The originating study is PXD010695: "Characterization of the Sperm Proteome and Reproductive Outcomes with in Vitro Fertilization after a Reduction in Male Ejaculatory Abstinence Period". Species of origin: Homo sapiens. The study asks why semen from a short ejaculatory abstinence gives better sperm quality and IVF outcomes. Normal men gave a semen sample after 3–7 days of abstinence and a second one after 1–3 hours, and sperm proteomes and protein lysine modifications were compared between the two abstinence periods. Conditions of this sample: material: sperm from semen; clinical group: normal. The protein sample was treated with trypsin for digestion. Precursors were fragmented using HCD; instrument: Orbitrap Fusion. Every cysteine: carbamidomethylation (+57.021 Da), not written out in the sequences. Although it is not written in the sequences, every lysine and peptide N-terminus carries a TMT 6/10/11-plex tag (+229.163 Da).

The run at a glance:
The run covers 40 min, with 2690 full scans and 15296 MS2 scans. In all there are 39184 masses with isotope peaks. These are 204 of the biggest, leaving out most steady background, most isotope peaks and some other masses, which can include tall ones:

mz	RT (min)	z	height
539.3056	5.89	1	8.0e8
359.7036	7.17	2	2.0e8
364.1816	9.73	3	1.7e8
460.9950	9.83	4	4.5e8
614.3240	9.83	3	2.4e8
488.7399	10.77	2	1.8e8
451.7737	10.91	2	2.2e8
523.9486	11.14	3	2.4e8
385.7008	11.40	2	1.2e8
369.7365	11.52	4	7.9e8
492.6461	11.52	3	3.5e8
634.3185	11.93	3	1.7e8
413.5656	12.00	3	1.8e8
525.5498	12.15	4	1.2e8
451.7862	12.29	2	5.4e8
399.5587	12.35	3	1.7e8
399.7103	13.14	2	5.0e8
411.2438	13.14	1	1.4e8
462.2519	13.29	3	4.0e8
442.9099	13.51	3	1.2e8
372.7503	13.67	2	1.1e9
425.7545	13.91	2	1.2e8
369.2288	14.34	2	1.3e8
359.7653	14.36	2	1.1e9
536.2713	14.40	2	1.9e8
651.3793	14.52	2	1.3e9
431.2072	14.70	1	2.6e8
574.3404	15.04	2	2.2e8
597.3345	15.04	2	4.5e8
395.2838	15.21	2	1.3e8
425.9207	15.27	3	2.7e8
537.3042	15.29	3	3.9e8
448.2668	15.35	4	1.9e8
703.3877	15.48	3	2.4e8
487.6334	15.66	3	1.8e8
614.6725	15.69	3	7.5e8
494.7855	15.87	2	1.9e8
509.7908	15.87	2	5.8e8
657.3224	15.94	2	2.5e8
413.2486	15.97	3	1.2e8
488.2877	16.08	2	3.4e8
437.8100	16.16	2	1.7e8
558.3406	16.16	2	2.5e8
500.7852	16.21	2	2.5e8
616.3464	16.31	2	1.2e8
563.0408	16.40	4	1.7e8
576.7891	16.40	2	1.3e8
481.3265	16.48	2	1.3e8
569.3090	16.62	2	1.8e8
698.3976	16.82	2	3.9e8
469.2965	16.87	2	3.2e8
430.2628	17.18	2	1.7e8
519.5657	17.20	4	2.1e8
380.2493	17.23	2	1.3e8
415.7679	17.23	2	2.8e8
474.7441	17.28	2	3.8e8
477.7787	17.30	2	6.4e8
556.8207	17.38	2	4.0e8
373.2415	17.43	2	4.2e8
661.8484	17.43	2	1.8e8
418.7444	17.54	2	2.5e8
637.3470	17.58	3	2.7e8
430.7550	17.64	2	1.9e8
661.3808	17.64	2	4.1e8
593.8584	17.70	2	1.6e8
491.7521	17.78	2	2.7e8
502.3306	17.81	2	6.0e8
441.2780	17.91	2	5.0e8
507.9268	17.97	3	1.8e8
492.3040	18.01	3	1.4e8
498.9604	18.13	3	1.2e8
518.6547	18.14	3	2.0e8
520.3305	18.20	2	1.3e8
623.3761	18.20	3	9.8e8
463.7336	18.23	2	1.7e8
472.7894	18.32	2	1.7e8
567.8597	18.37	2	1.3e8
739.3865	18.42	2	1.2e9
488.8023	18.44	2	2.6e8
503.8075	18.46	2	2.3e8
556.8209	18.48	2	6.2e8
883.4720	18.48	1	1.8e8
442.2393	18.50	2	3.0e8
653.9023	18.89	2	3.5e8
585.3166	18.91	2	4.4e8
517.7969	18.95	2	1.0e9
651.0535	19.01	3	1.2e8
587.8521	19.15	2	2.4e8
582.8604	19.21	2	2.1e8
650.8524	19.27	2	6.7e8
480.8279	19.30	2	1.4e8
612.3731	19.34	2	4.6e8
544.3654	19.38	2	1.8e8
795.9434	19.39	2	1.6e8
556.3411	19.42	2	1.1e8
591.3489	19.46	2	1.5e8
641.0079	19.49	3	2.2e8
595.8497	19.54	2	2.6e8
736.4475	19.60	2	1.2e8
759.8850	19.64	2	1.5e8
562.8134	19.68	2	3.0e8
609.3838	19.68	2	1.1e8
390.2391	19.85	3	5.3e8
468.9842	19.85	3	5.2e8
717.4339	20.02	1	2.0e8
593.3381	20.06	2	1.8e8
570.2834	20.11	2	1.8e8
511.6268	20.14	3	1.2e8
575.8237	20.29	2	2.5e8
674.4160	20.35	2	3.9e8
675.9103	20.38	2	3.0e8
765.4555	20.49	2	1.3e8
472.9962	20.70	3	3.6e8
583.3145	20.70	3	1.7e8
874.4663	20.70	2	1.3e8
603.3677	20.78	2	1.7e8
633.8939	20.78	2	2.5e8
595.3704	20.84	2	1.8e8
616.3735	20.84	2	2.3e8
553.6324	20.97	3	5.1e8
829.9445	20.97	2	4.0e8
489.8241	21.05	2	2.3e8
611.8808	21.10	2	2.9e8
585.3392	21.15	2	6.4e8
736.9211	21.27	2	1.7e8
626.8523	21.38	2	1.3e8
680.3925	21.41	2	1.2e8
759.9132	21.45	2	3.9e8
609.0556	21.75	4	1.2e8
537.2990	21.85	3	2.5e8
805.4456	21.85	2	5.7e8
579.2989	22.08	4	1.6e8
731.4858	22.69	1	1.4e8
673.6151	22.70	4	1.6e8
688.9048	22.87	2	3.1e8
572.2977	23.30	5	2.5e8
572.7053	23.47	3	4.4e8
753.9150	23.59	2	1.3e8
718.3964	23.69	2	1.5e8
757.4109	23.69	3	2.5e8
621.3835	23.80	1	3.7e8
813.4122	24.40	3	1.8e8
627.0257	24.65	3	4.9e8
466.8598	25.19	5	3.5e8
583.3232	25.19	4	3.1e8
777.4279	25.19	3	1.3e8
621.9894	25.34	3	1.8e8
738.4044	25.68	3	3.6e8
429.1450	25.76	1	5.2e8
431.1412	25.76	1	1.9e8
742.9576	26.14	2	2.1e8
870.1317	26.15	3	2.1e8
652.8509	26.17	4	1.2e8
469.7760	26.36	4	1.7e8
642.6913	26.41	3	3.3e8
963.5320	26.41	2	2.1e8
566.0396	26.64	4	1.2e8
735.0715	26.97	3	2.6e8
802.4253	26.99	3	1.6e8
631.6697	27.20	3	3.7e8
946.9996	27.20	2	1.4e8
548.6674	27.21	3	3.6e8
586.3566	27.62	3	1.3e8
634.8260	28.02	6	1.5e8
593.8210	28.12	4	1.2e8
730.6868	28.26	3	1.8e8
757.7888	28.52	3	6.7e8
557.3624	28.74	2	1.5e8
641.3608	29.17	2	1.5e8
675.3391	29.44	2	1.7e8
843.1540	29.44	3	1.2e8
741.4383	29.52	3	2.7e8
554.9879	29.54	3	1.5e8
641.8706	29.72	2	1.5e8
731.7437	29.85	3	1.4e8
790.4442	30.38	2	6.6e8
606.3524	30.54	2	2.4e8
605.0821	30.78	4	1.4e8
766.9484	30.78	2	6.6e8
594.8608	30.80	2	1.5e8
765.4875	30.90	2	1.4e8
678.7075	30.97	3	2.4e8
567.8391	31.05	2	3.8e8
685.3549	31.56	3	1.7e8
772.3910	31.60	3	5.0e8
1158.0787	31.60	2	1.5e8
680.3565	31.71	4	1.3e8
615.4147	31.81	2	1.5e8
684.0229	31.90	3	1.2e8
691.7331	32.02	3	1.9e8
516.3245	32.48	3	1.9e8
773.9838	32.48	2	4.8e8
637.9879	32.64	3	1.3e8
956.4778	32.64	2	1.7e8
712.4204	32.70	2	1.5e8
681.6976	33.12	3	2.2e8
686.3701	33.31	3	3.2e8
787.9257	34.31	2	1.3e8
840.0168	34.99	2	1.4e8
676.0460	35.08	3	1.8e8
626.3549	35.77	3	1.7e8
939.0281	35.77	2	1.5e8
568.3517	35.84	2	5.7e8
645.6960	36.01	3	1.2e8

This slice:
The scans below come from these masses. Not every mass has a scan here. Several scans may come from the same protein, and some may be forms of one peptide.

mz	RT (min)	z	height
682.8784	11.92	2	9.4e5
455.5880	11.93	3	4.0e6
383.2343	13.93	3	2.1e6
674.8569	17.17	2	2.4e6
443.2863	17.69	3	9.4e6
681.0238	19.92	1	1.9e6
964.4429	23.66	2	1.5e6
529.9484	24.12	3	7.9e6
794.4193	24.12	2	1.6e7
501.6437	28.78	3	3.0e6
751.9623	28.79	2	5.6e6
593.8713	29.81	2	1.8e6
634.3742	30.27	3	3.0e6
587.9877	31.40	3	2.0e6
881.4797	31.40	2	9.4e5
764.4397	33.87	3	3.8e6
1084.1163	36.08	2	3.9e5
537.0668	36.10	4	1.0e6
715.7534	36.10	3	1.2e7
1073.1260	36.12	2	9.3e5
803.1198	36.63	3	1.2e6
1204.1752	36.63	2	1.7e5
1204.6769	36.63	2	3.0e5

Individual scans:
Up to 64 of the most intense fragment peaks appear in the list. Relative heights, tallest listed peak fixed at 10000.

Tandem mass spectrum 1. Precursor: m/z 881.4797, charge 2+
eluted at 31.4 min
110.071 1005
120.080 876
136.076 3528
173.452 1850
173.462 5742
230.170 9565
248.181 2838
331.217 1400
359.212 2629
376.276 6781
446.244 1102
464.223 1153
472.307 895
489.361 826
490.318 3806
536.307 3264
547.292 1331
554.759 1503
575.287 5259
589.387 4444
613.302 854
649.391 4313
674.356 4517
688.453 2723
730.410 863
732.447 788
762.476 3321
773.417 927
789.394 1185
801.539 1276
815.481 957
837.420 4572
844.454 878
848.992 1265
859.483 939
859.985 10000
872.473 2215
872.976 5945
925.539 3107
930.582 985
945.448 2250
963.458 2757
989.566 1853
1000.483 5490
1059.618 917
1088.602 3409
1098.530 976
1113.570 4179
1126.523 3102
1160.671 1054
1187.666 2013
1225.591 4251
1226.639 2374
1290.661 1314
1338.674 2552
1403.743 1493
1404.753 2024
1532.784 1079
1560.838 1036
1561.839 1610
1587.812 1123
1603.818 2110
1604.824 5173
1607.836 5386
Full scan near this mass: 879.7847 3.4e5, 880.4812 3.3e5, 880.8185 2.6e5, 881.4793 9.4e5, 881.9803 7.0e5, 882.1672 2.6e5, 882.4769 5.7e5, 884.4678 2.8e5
Peak assignments:
| m/z | ion |
|---|---|
| 376.276 | y1 |
| 536.307 | y2 |
| 649.391 | y3 |
| 762.476 | y4 |
| 925.539 | y5 |
| 1088.602 | y6 |
| 1187.666 | y7 |
| 1403.743 | y9 |
| 359.212 | b1 |
| 446.244 | b2 |
| 575.287 | b3 |
| 674.356 | b4 |
| 837.420 | b5 |
| 1000.483 | b6 |
| 1113.570 | b7 |
| 331.217 | a1 |
| 547.292 | a3 |
| 872.473 | precursor-H2O++ |
| 136.076 | imm Y |
| 230.170 | tag ion |
| 1404.753 | y9 iso1 |
Peptide call: ESEVYYILCK
Match probability: 99%
Protein: Beta-defensin 121 (DEFB121, Q5J5C9)

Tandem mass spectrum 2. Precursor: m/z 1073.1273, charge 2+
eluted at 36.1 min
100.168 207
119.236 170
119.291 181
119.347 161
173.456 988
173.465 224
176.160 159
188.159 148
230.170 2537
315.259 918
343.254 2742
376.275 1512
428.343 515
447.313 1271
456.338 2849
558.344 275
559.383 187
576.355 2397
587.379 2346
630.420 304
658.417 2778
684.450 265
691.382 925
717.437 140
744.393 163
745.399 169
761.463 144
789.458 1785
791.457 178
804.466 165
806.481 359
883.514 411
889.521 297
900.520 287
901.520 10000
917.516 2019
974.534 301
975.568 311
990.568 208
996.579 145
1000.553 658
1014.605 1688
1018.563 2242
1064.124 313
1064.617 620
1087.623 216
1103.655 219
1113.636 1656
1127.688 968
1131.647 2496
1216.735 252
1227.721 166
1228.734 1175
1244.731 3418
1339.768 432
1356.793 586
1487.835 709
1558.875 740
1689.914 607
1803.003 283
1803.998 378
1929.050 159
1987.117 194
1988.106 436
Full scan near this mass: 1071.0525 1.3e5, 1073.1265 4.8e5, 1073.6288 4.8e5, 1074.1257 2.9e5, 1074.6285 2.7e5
Peak assignments:
| m/z | ion |
|---|---|
| 376.275 | y1 |
| 447.313 | y2 |
| 576.355 | y3 |
| 691.382 | y4 |
| 804.466 | y5 |
| 901.520 | y6 |
| 1014.605 | y7 |
| 1127.688 | y8 |
| 1228.734 | y9 |
| 1356.793 | y10 |
| 1487.835 | y11 |
| 1558.875 | y12 |
| 1689.914 | y13 |
| 1803.003 | y14 |
| 343.254 | b1 |
| 456.338 | b2 |
| 587.379 | b3 |
| 658.417 | b4 |
| 789.458 | b5 |
| 917.516 | b6 |
| 1018.563 | b7 |
| 1131.647 | b8 |
| 1244.731 | b9 |
| 558.344 | y3-H2O |
| 883.514 | y6-H2O |
| 1339.768 | y10-NH3 |
| 1000.553 | b7-H2O |
| 1113.636 | b8-H2O |
| 315.259 | a1 |
| 428.343 | a2 |
| 559.383 | a3 |
| 630.420 | a4 |
| 761.463 | a5 |
| 889.521 | a6 |
| 990.568 | a7 |
| 1103.655 | a8 |
| 1216.735 | a9 |
| 1064.124 | precursor-H2O++ |
| 1064.617 | precursor-NH3++ |
| 230.170 | tag ion |
| 1803.998 | y14 iso1 |
Peptide call: LIMAMQTLIPIDEAK
Match probability: 99%
Protein: Importin-4 (IPO4, Q8TEX9)

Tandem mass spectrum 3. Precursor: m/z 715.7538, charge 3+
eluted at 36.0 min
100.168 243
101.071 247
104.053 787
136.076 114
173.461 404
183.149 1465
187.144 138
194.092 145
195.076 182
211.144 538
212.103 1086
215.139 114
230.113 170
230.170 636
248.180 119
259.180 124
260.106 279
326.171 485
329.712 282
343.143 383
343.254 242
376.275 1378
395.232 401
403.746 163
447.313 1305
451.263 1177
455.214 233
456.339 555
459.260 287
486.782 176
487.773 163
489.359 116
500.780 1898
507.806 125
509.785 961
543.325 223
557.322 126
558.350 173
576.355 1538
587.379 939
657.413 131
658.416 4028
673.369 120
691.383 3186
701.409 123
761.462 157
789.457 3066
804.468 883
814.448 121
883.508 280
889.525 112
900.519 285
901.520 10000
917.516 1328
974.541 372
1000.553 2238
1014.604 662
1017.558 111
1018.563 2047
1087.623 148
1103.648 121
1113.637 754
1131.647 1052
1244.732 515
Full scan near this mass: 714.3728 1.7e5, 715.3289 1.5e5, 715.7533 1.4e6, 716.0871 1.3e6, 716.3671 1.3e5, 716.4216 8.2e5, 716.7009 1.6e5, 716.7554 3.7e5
The same neutral mass as scan 2, at another charge and at about the same time. Recurring here: that scan's b9, y1, y2, y3, y4, y5, y6 and y7.
Peak assignments:
| m/z | ion |
|---|---|
| 376.275 | y1 |
| 447.313 | y2 |
| 576.355 | y3 |
| 691.383 | y4 |
| 804.468 | y5 |
| 901.520 | y6 |
| 451.263 | y6++ |
| 1014.604 | y7 |
| 507.806 | y7++ |
| 343.254 | b1 |
| 456.339 | b2 |
| 587.379 | b3 |
| 658.416 | b4 |
| 789.457 | b5 |
| 917.516 | b6 |
| 1018.563 | b7 |
| 1131.647 | b8 |
| 1244.732 | b9 |
| 558.350 | y3-H2O |
| 673.369 | y4-H2O |
| 883.508 | y6-H2O |
| 1000.553 | b7-H2O |
| 1113.637 | b8-H2O |
| 761.462 | a5 |
| 889.525 | a6 |
| 1103.648 | a8 |
| 183.149 | internal-IP-CO |
| 187.144 | internal-TL-CO |
| 211.144 | internal-IP |
| 212.103 | internal-QT-H2O |
| 215.139 | internal-TL |
| 230.113 | internal-QT |
| 260.106 | internal-MQ |
| 326.171 | internal-PID |
| 455.214 | internal-PIDE |
| 101.071 | imm Q |
| 104.053 | imm M |
| 230.170 | tag ion |
Peptide call: LIMAMQTLIPIDEAK
Match probability: 99%
Protein: Importin-4 (IPO4, Q8TEX9)

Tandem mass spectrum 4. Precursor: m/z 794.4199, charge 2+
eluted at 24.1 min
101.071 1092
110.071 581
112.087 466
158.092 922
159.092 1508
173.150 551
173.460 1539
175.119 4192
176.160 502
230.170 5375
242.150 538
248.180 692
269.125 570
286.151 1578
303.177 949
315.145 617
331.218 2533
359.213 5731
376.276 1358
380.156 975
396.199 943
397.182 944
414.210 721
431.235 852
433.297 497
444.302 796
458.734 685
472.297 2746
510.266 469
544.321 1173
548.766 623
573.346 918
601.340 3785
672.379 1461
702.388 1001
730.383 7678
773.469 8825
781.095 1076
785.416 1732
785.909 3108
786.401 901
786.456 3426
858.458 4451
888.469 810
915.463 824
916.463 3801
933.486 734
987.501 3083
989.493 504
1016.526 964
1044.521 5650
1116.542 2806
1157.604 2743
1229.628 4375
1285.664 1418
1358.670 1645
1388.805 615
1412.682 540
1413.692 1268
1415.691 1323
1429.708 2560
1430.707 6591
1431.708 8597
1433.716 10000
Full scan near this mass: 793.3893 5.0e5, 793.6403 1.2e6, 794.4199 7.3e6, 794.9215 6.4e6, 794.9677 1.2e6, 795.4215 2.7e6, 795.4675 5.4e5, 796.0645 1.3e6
Peak assignments:
| m/z | ion |
|---|---|
| 175.119 | y1 |
| 303.177 | y2 |
| 431.235 | y3 |
| 544.321 | y4 |
| 672.379 | y5 |
| 858.458 | y6 |
| 987.501 | y7 |
| 1116.542 | y8 |
| 1229.628 | y9 |
| 359.213 | b1 |
| 472.297 | b2 |
| 601.340 | b3 |
| 730.383 | b4 |
| 916.463 | b5 |
| 1044.521 | b6 |
| 1157.604 | b7 |
| 1285.664 | b8 |
| 158.092 | y1-NH3 |
| 286.151 | y2-NH3 |
| 414.210 | y3-NH3 |
| 331.218 | a1 |
| 444.302 | a2 |
| 573.346 | a3 |
| 702.388 | a4 |
| 888.469 | a5 |
| 1016.526 | a6 |
| 785.416 | precursor-H2O++ |
| 785.909 | precursor-NH3++ |
| 242.150 | internal-QL |
| 315.145 | internal-WQ |
| 101.071 | imm Q |
| 112.087 | imm R-NH3 |
| 159.092 | imm W |
| 230.170 | tag ion |
Peptide call: ELEEWQLQQR
Match probability: 99%
Protein: Meiosis-specific nuclear structural protein 1 (MNS1, Q8NEH6)

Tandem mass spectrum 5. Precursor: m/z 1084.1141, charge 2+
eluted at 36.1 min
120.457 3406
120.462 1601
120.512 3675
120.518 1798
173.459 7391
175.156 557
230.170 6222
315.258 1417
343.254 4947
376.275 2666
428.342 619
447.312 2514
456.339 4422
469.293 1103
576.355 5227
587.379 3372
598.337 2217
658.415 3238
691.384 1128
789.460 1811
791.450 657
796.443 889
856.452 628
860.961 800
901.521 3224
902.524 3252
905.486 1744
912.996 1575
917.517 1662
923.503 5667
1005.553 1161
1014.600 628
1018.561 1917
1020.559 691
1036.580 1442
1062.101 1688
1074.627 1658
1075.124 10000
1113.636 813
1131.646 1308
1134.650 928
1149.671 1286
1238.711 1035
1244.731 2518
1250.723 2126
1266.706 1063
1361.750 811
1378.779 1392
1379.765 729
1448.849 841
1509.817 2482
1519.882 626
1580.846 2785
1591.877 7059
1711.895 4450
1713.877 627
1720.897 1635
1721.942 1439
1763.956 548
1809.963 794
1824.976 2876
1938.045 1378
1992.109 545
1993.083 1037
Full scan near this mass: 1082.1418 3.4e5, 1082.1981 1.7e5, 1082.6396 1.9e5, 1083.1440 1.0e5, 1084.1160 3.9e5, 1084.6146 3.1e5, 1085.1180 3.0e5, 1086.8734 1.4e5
Relative to scan 2, this peptide measures about 21.97 Da heavier. The peaks in common include scan 2's b5, b6, b7, b8, b9, y1, y2 and y3. Shifted by that mass: scan 2's y6 to 923.503, y7 to 1036.580, y8 to 1149.671, y9 to 1250.723, y10 to 1378.779.
Peak assignments:
| m/z | ion |
|---|---|
| 376.275 | y1 |
| 447.312 | y2 |
| 576.355 | y3 |
| 923.503 | y6 |
| 1036.580 | y7 |
| 1149.671 | y8 |
| 1250.723 | y9 |
| 1378.779 | y10 |
| 1509.817 | y11 |
| 1580.846 | y12 |
| 1711.895 | y13 |
| 856.452 | y13++ |
| 1824.976 | y14 |
| 912.996 | y14++ |
| 343.254 | b1 |
| 456.339 | b2 |
| 587.379 | b3 |
| 658.415 | b4 |
| 789.460 | b5 |
| 917.517 | b6 |
| 1018.561 | b7 |
| 1131.646 | b8 |
| 1244.731 | b9 |
| 1591.877 | b12 |
| 905.486 | y6-H2O |
| 1361.750 | y10-NH3 |
| 1113.636 | b8-H2O |
| 315.258 | a1 |
| 428.342 | a2 |
| 230.170 | tag ion |
Peptide call: LIMAMQTLIPIDEAK, carrying a sodium ion in place of a proton (+21.982 Da) at an undetermined site
Match probability: 90%
Protein: Importin-4 (IPO4, Q8TEX9)

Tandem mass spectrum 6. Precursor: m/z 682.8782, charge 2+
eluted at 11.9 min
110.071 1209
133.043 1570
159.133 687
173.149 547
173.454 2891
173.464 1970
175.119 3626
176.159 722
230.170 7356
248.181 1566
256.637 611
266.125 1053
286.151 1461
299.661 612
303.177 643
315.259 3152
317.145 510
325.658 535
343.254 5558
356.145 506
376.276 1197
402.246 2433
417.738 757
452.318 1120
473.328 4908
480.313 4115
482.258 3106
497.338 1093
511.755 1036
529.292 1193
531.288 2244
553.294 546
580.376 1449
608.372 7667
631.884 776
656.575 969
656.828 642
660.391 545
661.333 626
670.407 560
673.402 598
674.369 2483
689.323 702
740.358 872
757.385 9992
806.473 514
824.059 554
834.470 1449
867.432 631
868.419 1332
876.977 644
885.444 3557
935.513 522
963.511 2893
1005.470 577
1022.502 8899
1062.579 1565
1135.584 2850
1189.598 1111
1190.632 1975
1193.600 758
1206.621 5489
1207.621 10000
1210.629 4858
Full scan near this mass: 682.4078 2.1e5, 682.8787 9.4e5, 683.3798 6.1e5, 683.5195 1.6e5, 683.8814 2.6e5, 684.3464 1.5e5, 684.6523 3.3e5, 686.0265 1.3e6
Peak assignments:
| m/z | ion |
|---|---|
| 175.119 | y1 |
| 303.177 | y2 |
| 402.246 | y3 |
| 531.288 | y4 |
| 757.385 | y6 |
| 885.444 | y7 |
| 1022.502 | y8 |
| 511.755 | y8++ |
| 343.254 | b1 |
| 480.313 | b2 |
| 608.372 | b3 |
| 834.470 | b5 |
| 417.738 | b5++ |
| 963.511 | b6 |
| 482.258 | b6++ |
| 1062.579 | b7 |
| 1190.632 | b8 |
| 286.151 | y2-NH3 |
| 740.358 | y6-NH3 |
| 867.432 | y7-H2O |
| 868.419 | y7-NH3 |
| 1005.470 | y8-NH3 |
| 315.259 | a1 |
| 452.318 | a2 |
| 580.376 | a3 |
| 806.473 | a5 |
| 935.513 | a6 |
| 674.369 | precursor-NH3++ |
| 266.125 | internal-HQ |
| 356.145 | internal-PEE |
| 110.071 | imm H |
| 230.170 | tag ion |
Peptide call: LHQPEEVQR
Match probability: 99%
Protein: Nucleoside diphosphate phosphatase ENTPD5 (ENTPD5, O75356)

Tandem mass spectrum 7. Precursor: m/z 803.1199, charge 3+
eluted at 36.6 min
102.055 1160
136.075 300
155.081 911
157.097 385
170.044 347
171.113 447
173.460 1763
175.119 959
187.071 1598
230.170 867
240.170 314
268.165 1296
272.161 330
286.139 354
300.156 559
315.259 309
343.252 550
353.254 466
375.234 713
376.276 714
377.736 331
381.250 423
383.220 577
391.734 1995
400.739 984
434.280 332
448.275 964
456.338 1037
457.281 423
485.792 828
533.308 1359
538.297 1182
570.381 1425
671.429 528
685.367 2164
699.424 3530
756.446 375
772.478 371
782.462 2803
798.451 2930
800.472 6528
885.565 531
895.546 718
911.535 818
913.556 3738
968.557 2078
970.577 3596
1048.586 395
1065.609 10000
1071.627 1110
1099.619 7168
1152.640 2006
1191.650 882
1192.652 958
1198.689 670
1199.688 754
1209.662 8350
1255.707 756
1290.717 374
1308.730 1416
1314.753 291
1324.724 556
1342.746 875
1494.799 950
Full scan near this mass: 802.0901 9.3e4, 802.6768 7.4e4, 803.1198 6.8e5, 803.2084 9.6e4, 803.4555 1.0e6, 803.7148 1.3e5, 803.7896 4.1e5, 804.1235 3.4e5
Peak assignments:
| m/z | ion |
|---|---|
| 175.119 | y1 |
| 375.234 | y3 |
| 538.297 | y4 |
| 685.367 | y5 |
| 798.451 | y6 |
| 911.535 | y7 |
| 968.557 | y8 |
| 1065.609 | y9 |
| 533.308 | y9++ |
| 1152.640 | y10 |
| 1209.662 | y11 |
| 1308.730 | y12 |
| 1494.799 | y14 |
| 343.252 | b1 |
| 456.338 | b2 |
| 570.381 | b3 |
| 699.424 | b4 |
| 800.472 | b5 |
| 913.556 | b6 |
| 970.577 | b7 |
| 1099.619 | b8 |
| 1198.689 | b9 |
| 1255.707 | b10 |
| 1342.746 | b11 |
| 1048.586 | y9-NH3 |
| 1191.650 | y11-H2O |
| 1290.717 | y12-H2O |
| 782.462 | b5-H2O |
| 895.546 | b6-H2O |
| 1324.724 | b11-H2O |
| 315.259 | a1 |
| 671.429 | a4 |
| 772.478 | a5 |
| 885.565 | a6 |
| 1071.627 | a8 |
| 1314.753 | a11 |
| 155.081 | internal-PG |
| 157.097 | internal-VG |
| 171.113 | internal-LG |
| 187.071 | internal-GE |
| 268.165 | internal-PGL |
| 272.161 | internal-TLG |
| 286.139 | internal-GEV |
| 300.156 | internal-LGE |
| 381.250 | internal-PGLL |
| 102.055 | imm E |
| 136.075 | imm Y |
| 230.170 | tag ion |
| 1192.652 | y11-H2O iso1 |
| 1199.688 | b9 iso1 |
Peptide call: LLNETLGEVGSPGLLFYSLR
Match probability: 99%
Protein: Importin-4 (IPO4, Q8TEX9)

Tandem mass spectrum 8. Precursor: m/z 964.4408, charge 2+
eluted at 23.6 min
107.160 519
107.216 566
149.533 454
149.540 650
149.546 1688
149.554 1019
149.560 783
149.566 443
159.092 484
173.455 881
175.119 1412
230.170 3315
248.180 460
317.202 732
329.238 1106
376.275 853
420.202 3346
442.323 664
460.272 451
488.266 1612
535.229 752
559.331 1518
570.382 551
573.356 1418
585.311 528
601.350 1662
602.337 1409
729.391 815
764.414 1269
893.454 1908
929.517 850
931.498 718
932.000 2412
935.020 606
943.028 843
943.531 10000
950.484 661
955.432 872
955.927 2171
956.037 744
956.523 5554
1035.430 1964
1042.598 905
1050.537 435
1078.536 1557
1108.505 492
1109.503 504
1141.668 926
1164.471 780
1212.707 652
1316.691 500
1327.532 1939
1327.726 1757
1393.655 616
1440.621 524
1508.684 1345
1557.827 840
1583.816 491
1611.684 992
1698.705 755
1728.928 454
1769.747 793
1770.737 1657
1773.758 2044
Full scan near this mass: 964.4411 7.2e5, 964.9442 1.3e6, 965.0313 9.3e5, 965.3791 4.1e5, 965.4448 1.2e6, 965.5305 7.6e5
Peak assignments:
| m/z | ion |
|---|---|
| 175.119 | y1 |
| 420.202 | y3 |
| 535.229 | y4 |
| 1035.430 | y8 |
| 1164.471 | y9 |
| 1327.532 | y10 |
| 1440.621 | y11 |
| 1611.684 | y13 |
| 317.202 | b1 |
| 488.266 | b3 |
| 601.350 | b4 |
| 764.414 | b5 |
| 893.454 | b6 |
| 950.484 | b7 |
| 1078.536 | b8 |
| 1393.655 | b10 |
| 1508.684 | b11 |
| 460.272 | a3 |
| 573.356 | a4 |
| 1050.537 | a8 |
| 955.432 | precursor-H2O++ |
| 955.927 | precursor-NH3++ |
| 159.092 | imm W |
| 230.170 | tag ion |
Peptide call: SGNIYEGQWEDNMR
Match probability: 99%
Protein: Radial spoke head 10 homolog B2 (RSPH10B2, B2RC85) (or a close relative)

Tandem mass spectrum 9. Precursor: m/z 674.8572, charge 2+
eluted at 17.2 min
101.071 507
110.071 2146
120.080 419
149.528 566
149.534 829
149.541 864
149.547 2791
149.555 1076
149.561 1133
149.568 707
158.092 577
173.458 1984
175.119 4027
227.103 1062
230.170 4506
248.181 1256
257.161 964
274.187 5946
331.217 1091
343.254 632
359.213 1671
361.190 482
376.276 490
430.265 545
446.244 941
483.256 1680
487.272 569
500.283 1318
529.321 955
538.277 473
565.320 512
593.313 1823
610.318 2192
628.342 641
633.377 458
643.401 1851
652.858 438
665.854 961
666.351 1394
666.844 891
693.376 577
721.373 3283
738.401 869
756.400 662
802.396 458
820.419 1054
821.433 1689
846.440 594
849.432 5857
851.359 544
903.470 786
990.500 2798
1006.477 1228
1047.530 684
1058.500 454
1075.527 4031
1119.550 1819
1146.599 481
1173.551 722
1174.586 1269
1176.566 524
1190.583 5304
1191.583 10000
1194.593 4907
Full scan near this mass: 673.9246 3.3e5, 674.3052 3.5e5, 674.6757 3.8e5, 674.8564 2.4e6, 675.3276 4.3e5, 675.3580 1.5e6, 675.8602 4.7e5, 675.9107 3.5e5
Peak assignments:
| m/z | ion |
|---|---|
| 175.119 | y1 |
| 274.187 | y2 |
| 500.283 | y4 |
| 628.342 | y5 |
| 756.400 | y6 |
| 903.470 | y7 |
| 990.500 | y8 |
| 359.213 | b1 |
| 446.244 | b2 |
| 593.313 | b3 |
| 721.373 | b4 |
| 849.432 | b5 |
| 1075.527 | b7 |
| 1174.586 | b8 |
| 158.092 | y1-NH3 |
| 257.161 | y2-NH3 |
| 483.256 | y4-NH3 |
| 1058.500 | b7-NH3 |
| 331.217 | a1 |
| 565.320 | a3 |
| 693.376 | a4 |
| 821.433 | a5 |
| 1047.530 | a7 |
| 1146.599 | a8 |
| 665.854 | precursor-H2O++ |
| 227.103 | internal-PE |
| 101.071 | imm Q |
| 120.080 | imm F |
| 230.170 | tag ion |
| 666.351 | precursor-H2O++ iso1 |
Peptide call: ESFQQPEVR
Match probability: 99%
Protein: NAD-capped RNA hydrolase NUDT12 (NUDT12, Q9BQG2)

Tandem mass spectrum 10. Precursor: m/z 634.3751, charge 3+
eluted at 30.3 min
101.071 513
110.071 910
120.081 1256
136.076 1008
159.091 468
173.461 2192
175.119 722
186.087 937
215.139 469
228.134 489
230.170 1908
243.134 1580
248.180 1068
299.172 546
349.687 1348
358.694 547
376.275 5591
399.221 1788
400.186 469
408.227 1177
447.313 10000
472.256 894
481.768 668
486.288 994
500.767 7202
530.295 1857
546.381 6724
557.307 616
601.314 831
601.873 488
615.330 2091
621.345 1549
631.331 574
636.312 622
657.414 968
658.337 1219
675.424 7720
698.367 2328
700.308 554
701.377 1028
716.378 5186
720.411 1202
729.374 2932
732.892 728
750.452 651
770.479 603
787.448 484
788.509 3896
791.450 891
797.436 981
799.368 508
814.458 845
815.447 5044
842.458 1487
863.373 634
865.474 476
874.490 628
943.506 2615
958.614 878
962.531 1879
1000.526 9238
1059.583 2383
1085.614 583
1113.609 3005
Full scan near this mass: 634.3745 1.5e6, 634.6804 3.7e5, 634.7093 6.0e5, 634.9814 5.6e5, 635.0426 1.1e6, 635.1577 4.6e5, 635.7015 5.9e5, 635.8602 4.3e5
Peak assignments:
| m/z | ion |
|---|---|
| 376.275 | y1 |
| 447.313 | y2 |
| 546.381 | y3 |
| 675.424 | y4 |
| 788.509 | y5 |
| 958.614 | y7 |
| 486.288 | b3 |
| 615.330 | b4 |
| 716.378 | b5 |
| 815.447 | b6 |
| 943.506 | b7 |
| 1000.526 | b8 |
| 1113.609 | b9 |
| 657.414 | y4-H2O |
| 698.367 | b5-H2O |
| 797.436 | b6-H2O |
| 787.448 | a6 |
| 1085.614 | a9 |
| 186.087 | internal-QG |
| 215.139 | internal-LE-CO |
| 228.134 | internal-VQ |
| 243.134 | internal-LE |
| 299.172 | internal-QGL |
| 101.071 | imm Q |
| 230.170 | tag ion |
Peptide call: QGAETVQGLLEVAK
Match probability: 99%
Protein: Nucleoside diphosphate phosphatase ENTPD5 (ENTPD5, O75356)

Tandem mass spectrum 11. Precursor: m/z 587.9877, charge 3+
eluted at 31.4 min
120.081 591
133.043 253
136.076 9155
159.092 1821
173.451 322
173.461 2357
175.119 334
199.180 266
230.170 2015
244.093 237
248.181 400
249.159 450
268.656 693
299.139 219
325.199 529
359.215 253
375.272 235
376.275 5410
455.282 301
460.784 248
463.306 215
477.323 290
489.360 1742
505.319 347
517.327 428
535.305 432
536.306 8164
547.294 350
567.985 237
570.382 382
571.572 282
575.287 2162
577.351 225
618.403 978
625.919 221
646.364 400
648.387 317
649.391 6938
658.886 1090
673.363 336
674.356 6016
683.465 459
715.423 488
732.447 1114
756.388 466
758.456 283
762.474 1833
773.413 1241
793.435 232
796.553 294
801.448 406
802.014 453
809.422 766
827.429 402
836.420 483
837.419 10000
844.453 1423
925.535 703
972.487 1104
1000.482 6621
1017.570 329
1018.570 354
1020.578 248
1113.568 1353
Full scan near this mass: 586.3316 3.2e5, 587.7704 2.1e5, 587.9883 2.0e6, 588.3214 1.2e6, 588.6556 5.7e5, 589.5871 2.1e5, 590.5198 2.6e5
The same neutral mass as scan 1, in a different charge state and at about the same time. The peaks in common include scan 1's b5, b6, b7, y1, y2, y3, y4 and y5.
Peak assignments:
| m/z | ion |
|---|---|
| 376.275 | y1 |
| 536.306 | y2 |
| 268.656 | y2++ |
| 649.391 | y3 |
| 325.199 | y3++ |
| 762.474 | y4 |
| 925.535 | y5 |
| 359.215 | b1 |
| 575.287 | b3 |
| 674.356 | b4 |
| 837.419 | b5 |
| 1000.482 | b6 |
| 1113.568 | b7 |
| 547.294 | a3 |
| 646.364 | a4 |
| 809.422 | a5 |
| 972.487 | a6 |
| 133.043 | imm C(cam) |
| 136.076 | imm Y |
| 230.170 | tag ion |
Peptide call: ESEVYYILCK
Match probability: 99%
Protein: Beta-defensin 121 (DEFB121, Q5J5C9)

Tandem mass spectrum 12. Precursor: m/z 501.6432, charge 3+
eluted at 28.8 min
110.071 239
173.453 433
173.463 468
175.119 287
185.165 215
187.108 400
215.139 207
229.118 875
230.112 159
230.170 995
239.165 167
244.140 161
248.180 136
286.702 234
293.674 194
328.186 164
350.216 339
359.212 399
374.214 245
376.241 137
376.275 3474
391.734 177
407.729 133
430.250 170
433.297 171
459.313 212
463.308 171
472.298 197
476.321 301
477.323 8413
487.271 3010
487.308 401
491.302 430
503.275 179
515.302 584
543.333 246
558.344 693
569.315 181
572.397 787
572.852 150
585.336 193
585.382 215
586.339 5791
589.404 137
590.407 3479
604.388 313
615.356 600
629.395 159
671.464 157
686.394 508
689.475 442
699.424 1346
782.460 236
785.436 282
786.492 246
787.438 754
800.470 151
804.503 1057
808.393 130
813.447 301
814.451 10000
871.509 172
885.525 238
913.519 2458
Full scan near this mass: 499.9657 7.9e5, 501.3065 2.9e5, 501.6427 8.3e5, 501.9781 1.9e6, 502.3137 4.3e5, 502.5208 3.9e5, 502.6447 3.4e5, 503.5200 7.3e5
Peak assignments:
| m/z | ion |
|---|---|
| 376.275 | y1 |
| 477.323 | y2 |
| 239.165 | y2++ |
| 590.407 | y3 |
| 689.475 | y4 |
| 804.503 | y5 |
| 359.212 | b1 |
| 487.271 | b2 |
| 586.339 | b3 |
| 699.424 | b4 |
| 814.451 | b5 |
| 913.519 | b6 |
| 459.313 | y2-H2O |
| 572.397 | y3-H2O |
| 286.702 | y3-H2O++ |
| 671.464 | y4-H2O |
| 786.492 | y5-H2O |
| 569.315 | b3-NH3 |
| 558.344 | a3 |
| 885.525 | a6 |
| 215.139 | internal-LT |
| 229.118 | internal-LD |
| 328.186 | internal-VLD |
| 230.170 | tag ion |
Peptide call: EQVLDVLTK
Match probability: 99%
Protein: NAD-capped RNA hydrolase NUDT12 (NUDT12, Q9BQG2)

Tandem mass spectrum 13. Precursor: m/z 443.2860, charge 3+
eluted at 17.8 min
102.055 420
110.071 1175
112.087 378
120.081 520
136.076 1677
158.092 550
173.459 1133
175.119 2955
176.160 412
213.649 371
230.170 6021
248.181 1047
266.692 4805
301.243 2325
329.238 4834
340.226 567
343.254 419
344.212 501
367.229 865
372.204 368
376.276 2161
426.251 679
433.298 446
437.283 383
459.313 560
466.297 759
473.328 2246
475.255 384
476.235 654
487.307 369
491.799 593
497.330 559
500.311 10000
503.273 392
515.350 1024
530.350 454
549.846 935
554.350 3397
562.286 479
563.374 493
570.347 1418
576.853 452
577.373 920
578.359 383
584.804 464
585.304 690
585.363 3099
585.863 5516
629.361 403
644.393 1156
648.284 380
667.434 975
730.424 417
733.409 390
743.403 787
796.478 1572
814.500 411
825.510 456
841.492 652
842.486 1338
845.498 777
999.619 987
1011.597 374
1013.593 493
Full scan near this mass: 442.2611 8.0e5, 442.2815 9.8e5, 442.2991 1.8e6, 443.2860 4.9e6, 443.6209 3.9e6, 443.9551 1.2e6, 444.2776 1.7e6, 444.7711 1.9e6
Peak assignments:
| m/z | ion |
|---|---|
| 175.119 | y1 |
| 266.692 | y2++ |
| 999.619 | y7 |
| 500.311 | y7++ |
| 329.238 | b1 |
| 497.330 | b3 |
| 554.350 | b4 |
| 667.434 | b5 |
| 796.478 | b6 |
| 577.373 | b7++ |
| 158.092 | y1-NH3 |
| 515.350 | y2-NH3 |
| 644.393 | y3-NH3 |
| 814.500 | y5-NH3 |
| 491.799 | y7-NH3++ |
| 301.243 | a1 |
| 437.283 | precursor-H2O+++ |
| 459.313 | internal-EK-CO |
| 487.307 | internal-EK |
| 102.055 | imm E |
| 112.087 | imm R-NH3 |
| 230.170 | tag ion |
Peptide call: VPAGLEKR
Match probability: 99%
Protein: D-dopachrome decarboxylase (DDT, P30046) (or a close relative)

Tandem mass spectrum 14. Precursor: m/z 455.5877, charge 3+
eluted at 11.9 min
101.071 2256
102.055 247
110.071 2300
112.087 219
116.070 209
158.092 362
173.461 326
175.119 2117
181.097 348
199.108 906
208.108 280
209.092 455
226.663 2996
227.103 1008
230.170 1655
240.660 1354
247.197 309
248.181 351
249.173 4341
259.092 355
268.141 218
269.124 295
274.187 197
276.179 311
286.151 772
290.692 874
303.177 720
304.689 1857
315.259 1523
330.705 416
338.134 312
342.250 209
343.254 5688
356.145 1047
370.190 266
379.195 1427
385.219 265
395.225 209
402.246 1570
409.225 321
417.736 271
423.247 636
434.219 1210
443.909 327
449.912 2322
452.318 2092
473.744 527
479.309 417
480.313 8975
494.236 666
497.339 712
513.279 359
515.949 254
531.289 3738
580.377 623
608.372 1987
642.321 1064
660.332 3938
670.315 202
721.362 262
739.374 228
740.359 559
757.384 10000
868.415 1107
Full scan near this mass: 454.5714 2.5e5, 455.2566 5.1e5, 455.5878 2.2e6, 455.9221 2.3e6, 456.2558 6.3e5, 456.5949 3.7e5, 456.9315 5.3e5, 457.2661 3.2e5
The same neutral mass as scan 6, at another charge and at about the same time. The peaks in common include scan 6's b2, b3, b5++, y1, y2, y3, y4 and y6.
Peak assignments:
| m/z | ion |
|---|---|
| 175.119 | y1 |
| 303.177 | y2 |
| 402.246 | y3 |
| 531.289 | y4 |
| 660.332 | y5 |
| 757.384 | y6 |
| 379.195 | y6++ |
| 343.254 | b1 |
| 480.313 | b2 |
| 240.660 | b2++ |
| 608.372 | b3 |
| 304.689 | b3++ |
| 417.736 | b5++ |
| 158.092 | y1-NH3 |
| 286.151 | y2-NH3 |
| 385.219 | y3-NH3 |
| 513.279 | y4-H2O |
| 642.321 | y5-H2O |
| 739.374 | y6-H2O |
| 740.359 | y6-NH3 |
| 370.190 | y6-H2O++ |
| 868.415 | y7-NH3 |
| 434.219 | y7-H2O++ |
| 409.225 | b5-NH3++ |
| 473.744 | b6-NH3++ |
| 315.259 | a1 |
| 452.318 | a2 |
| 580.377 | a3 |
| 449.912 | precursor-NH3+++ |
| 199.108 | internal-PE-CO |
| 209.092 | internal-PE-H2O |
| 227.103 | internal-PE |
| 259.092 | internal-EE |
| 338.134 | internal-PEE-H2O |
| 356.145 | internal-PEE |
| 101.071 | imm Q |
| 102.055 | imm E |
| 110.071 | imm H |
| 112.087 | imm R-NH3 |
| 230.170 | tag ion |
Peptide call: LHQPEEVQR
Match probability: 99%
Protein: Nucleoside diphosphate phosphatase ENTPD5 (ENTPD5, O75356)

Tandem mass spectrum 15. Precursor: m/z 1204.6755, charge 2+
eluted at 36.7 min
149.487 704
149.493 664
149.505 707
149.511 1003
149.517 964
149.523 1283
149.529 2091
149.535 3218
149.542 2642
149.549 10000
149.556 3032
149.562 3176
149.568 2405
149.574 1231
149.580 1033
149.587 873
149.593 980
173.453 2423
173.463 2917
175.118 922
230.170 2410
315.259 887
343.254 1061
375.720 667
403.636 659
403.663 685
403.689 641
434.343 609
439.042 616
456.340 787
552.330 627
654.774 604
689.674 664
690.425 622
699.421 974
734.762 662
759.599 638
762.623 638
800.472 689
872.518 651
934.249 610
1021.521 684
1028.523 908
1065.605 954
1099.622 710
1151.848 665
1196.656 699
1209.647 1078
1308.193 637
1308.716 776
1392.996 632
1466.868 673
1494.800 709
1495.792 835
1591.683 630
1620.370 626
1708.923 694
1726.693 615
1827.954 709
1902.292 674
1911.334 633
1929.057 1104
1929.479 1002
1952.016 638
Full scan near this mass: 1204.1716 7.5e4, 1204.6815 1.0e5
Peak assignments:
| m/z | ion |
|---|---|
| 175.118 | y1 |
| 1065.605 | y9 |
| 1209.647 | y11 |
| 1308.716 | y12 |
| 1494.800 | y14 |
| 1708.923 | y16 |
| 1952.016 | y18 |
| 343.254 | b1 |
| 456.340 | b2 |
| 699.421 | b4 |
| 800.472 | b5 |
| 1099.622 | b8 |
| 315.259 | a1 |
| 230.170 | tag ion |
| 1495.792 | y14 iso1 |
Peptide call: LLNETLGEVGSPGLLFYSLR via the M+1 peak
Match probability: 90%
Protein: Importin-4 (IPO4, Q8TEX9)

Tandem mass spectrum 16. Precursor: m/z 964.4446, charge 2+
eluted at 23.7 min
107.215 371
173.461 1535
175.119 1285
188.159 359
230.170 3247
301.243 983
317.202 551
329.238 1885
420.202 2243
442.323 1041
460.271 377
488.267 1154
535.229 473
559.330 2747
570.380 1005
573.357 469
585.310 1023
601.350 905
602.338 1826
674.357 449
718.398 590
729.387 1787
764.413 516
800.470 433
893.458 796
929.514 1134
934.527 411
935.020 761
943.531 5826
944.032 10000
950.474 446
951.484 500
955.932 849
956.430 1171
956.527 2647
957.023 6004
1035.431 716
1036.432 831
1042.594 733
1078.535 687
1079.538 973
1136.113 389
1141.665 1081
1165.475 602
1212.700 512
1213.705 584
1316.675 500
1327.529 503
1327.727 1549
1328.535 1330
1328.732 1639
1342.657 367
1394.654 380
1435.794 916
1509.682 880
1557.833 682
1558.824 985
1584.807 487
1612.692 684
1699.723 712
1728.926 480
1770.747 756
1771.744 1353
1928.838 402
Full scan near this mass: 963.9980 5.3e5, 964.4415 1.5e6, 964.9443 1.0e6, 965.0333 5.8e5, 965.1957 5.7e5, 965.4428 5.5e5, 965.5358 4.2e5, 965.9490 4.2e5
Same precursor as scan 8 and at about the same time. Recurring here: scan 8's b6, b7, b8, y1, y3, y4, y8 and y10.
Peak assignments:
| m/z | ion |
|---|---|
| 175.119 | y1 |
| 420.202 | y3 |
| 535.229 | y4 |
| 1035.431 | y8 |
| 1327.529 | y10 |
| 317.202 | b1 |
| 488.267 | b3 |
| 601.350 | b4 |
| 764.413 | b5 |
| 893.458 | b6 |
| 950.474 | b7 |
| 1078.535 | b8 |
| 460.271 | a3 |
| 573.357 | a4 |
| 955.932 | precursor-NH3++ |
| 230.170 | tag ion |
| 951.484 | b7 iso1 |
| 956.430 | precursor-NH3++ iso1 |
| 1036.432 | y8 iso1 |
Peptide call: SGNIYEGQWEDNMR
Match probability: 90%
Protein: Radial spoke head 10 homolog B2 (RSPH10B2, B2RC85) (or a close relative)

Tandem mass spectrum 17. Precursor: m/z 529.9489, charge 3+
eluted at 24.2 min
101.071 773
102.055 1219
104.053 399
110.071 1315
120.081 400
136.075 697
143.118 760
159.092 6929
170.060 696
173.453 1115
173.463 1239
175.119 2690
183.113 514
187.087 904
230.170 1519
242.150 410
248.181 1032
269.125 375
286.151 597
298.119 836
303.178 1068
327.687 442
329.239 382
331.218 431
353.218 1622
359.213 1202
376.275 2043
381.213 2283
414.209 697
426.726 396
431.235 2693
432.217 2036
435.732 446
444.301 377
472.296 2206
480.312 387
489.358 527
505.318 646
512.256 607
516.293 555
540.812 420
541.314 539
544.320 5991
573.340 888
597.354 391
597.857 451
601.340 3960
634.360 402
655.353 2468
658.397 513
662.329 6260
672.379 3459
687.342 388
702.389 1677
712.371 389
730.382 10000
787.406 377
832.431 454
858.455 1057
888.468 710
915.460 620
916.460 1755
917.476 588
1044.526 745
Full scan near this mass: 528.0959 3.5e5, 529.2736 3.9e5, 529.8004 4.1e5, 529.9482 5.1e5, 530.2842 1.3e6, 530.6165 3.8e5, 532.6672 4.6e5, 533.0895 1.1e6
The same neutral mass as scan 4, in a different charge state and at about the same time. The peaks in common include that scan's b5, b6, y1, y2, y3, y4, y5 and y6.
Peak assignments:
| m/z | ion |
|---|---|
| 175.119 | y1 |
| 303.178 | y2 |
| 431.235 | y3 |
| 544.320 | y4 |
| 672.379 | y5 |
| 858.455 | y6 |
| 359.213 | b1 |
| 472.296 | b2 |
| 601.340 | b3 |
| 730.382 | b4 |
| 916.460 | b5 |
| 1044.526 | b6 |
| 286.151 | y2-NH3 |
| 414.209 | y3-NH3 |
| 655.353 | y5-NH3 |
| 712.371 | b4-H2O |
| 331.218 | a1 |
| 444.301 | a2 |
| 573.340 | a3 |
| 702.389 | a4 |
| 888.468 | a5 |
| 242.150 | internal-QL |
| 101.071 | imm Q |
| 102.055 | imm E |
| 159.092 | imm W |
| 230.170 | tag ion |
Peptide call: ELEEWQLQQR
Match probability: 99%
Protein: Meiosis-specific nuclear structural protein 1 (MNS1, Q8NEH6)

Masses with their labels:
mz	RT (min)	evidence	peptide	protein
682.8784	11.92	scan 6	LHQPEEVQR	ENTPD5
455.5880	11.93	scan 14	LHQPEEVQR	ENTPD5
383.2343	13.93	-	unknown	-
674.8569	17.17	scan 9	ESFQQPEVR	NUDT12
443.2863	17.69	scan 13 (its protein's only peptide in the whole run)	VPAGLEKR	DDT (or a close relative) (rests on one peptide)
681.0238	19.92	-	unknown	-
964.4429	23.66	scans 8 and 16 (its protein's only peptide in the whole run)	SGNIYEGQWEDNMR	RSPH10B2 (or a close relative) (rests on one peptide)
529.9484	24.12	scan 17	ELEEWQLQQR	MNS1
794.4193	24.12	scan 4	ELEEWQLQQR	MNS1
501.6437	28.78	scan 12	EQVLDVLTK	NUDT12
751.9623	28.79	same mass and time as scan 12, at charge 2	EQVLDVLTK	NUDT12
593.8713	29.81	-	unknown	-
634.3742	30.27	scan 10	QGAETVQGLLEVAK	ENTPD5
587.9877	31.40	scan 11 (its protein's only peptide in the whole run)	ESEVYYILCK	DEFB121 (rests on one peptide)
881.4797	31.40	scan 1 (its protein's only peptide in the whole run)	ESEVYYILCK	DEFB121 (rests on one peptide)
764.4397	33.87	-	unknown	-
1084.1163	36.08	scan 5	LIMAMQTLIPIDEAK plus a sodium ion in place of a proton (+21.982 Da), site not determined	IPO4
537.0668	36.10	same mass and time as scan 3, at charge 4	LIMAMQTLIPIDEAK	IPO4
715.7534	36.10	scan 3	LIMAMQTLIPIDEAK	IPO4
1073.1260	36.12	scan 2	LIMAMQTLIPIDEAK	IPO4
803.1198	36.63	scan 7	LLNETLGEVGSPGLLFYSLR	IPO4
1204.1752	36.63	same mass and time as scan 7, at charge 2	LLNETLGEVGSPGLLFYSLR	IPO4
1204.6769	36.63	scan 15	LLNETLGEVGSPGLLFYSLR via the M+1 peak	IPO4

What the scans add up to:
- Scans 2, 3, 5, 7 and 15: 2 peptides of Importin-4 (IPO4, Q8TEX9). These scans cover residues 163-182 and 206-220 of its 1081 residues.
- Scans 6, 10 and 14: 2 peptides of Nucleoside diphosphate phosphatase ENTPD5 (ENTPD5, O75356). These scans cover residues 99-112 and 315-323 of its 428 residues.
- Scans 9 and 12: 2 peptides of NAD-capped RNA hydrolase NUDT12 (NUDT12, Q9BQG2). These scans cover residues 167-175 and 425-433 of its 462 residues.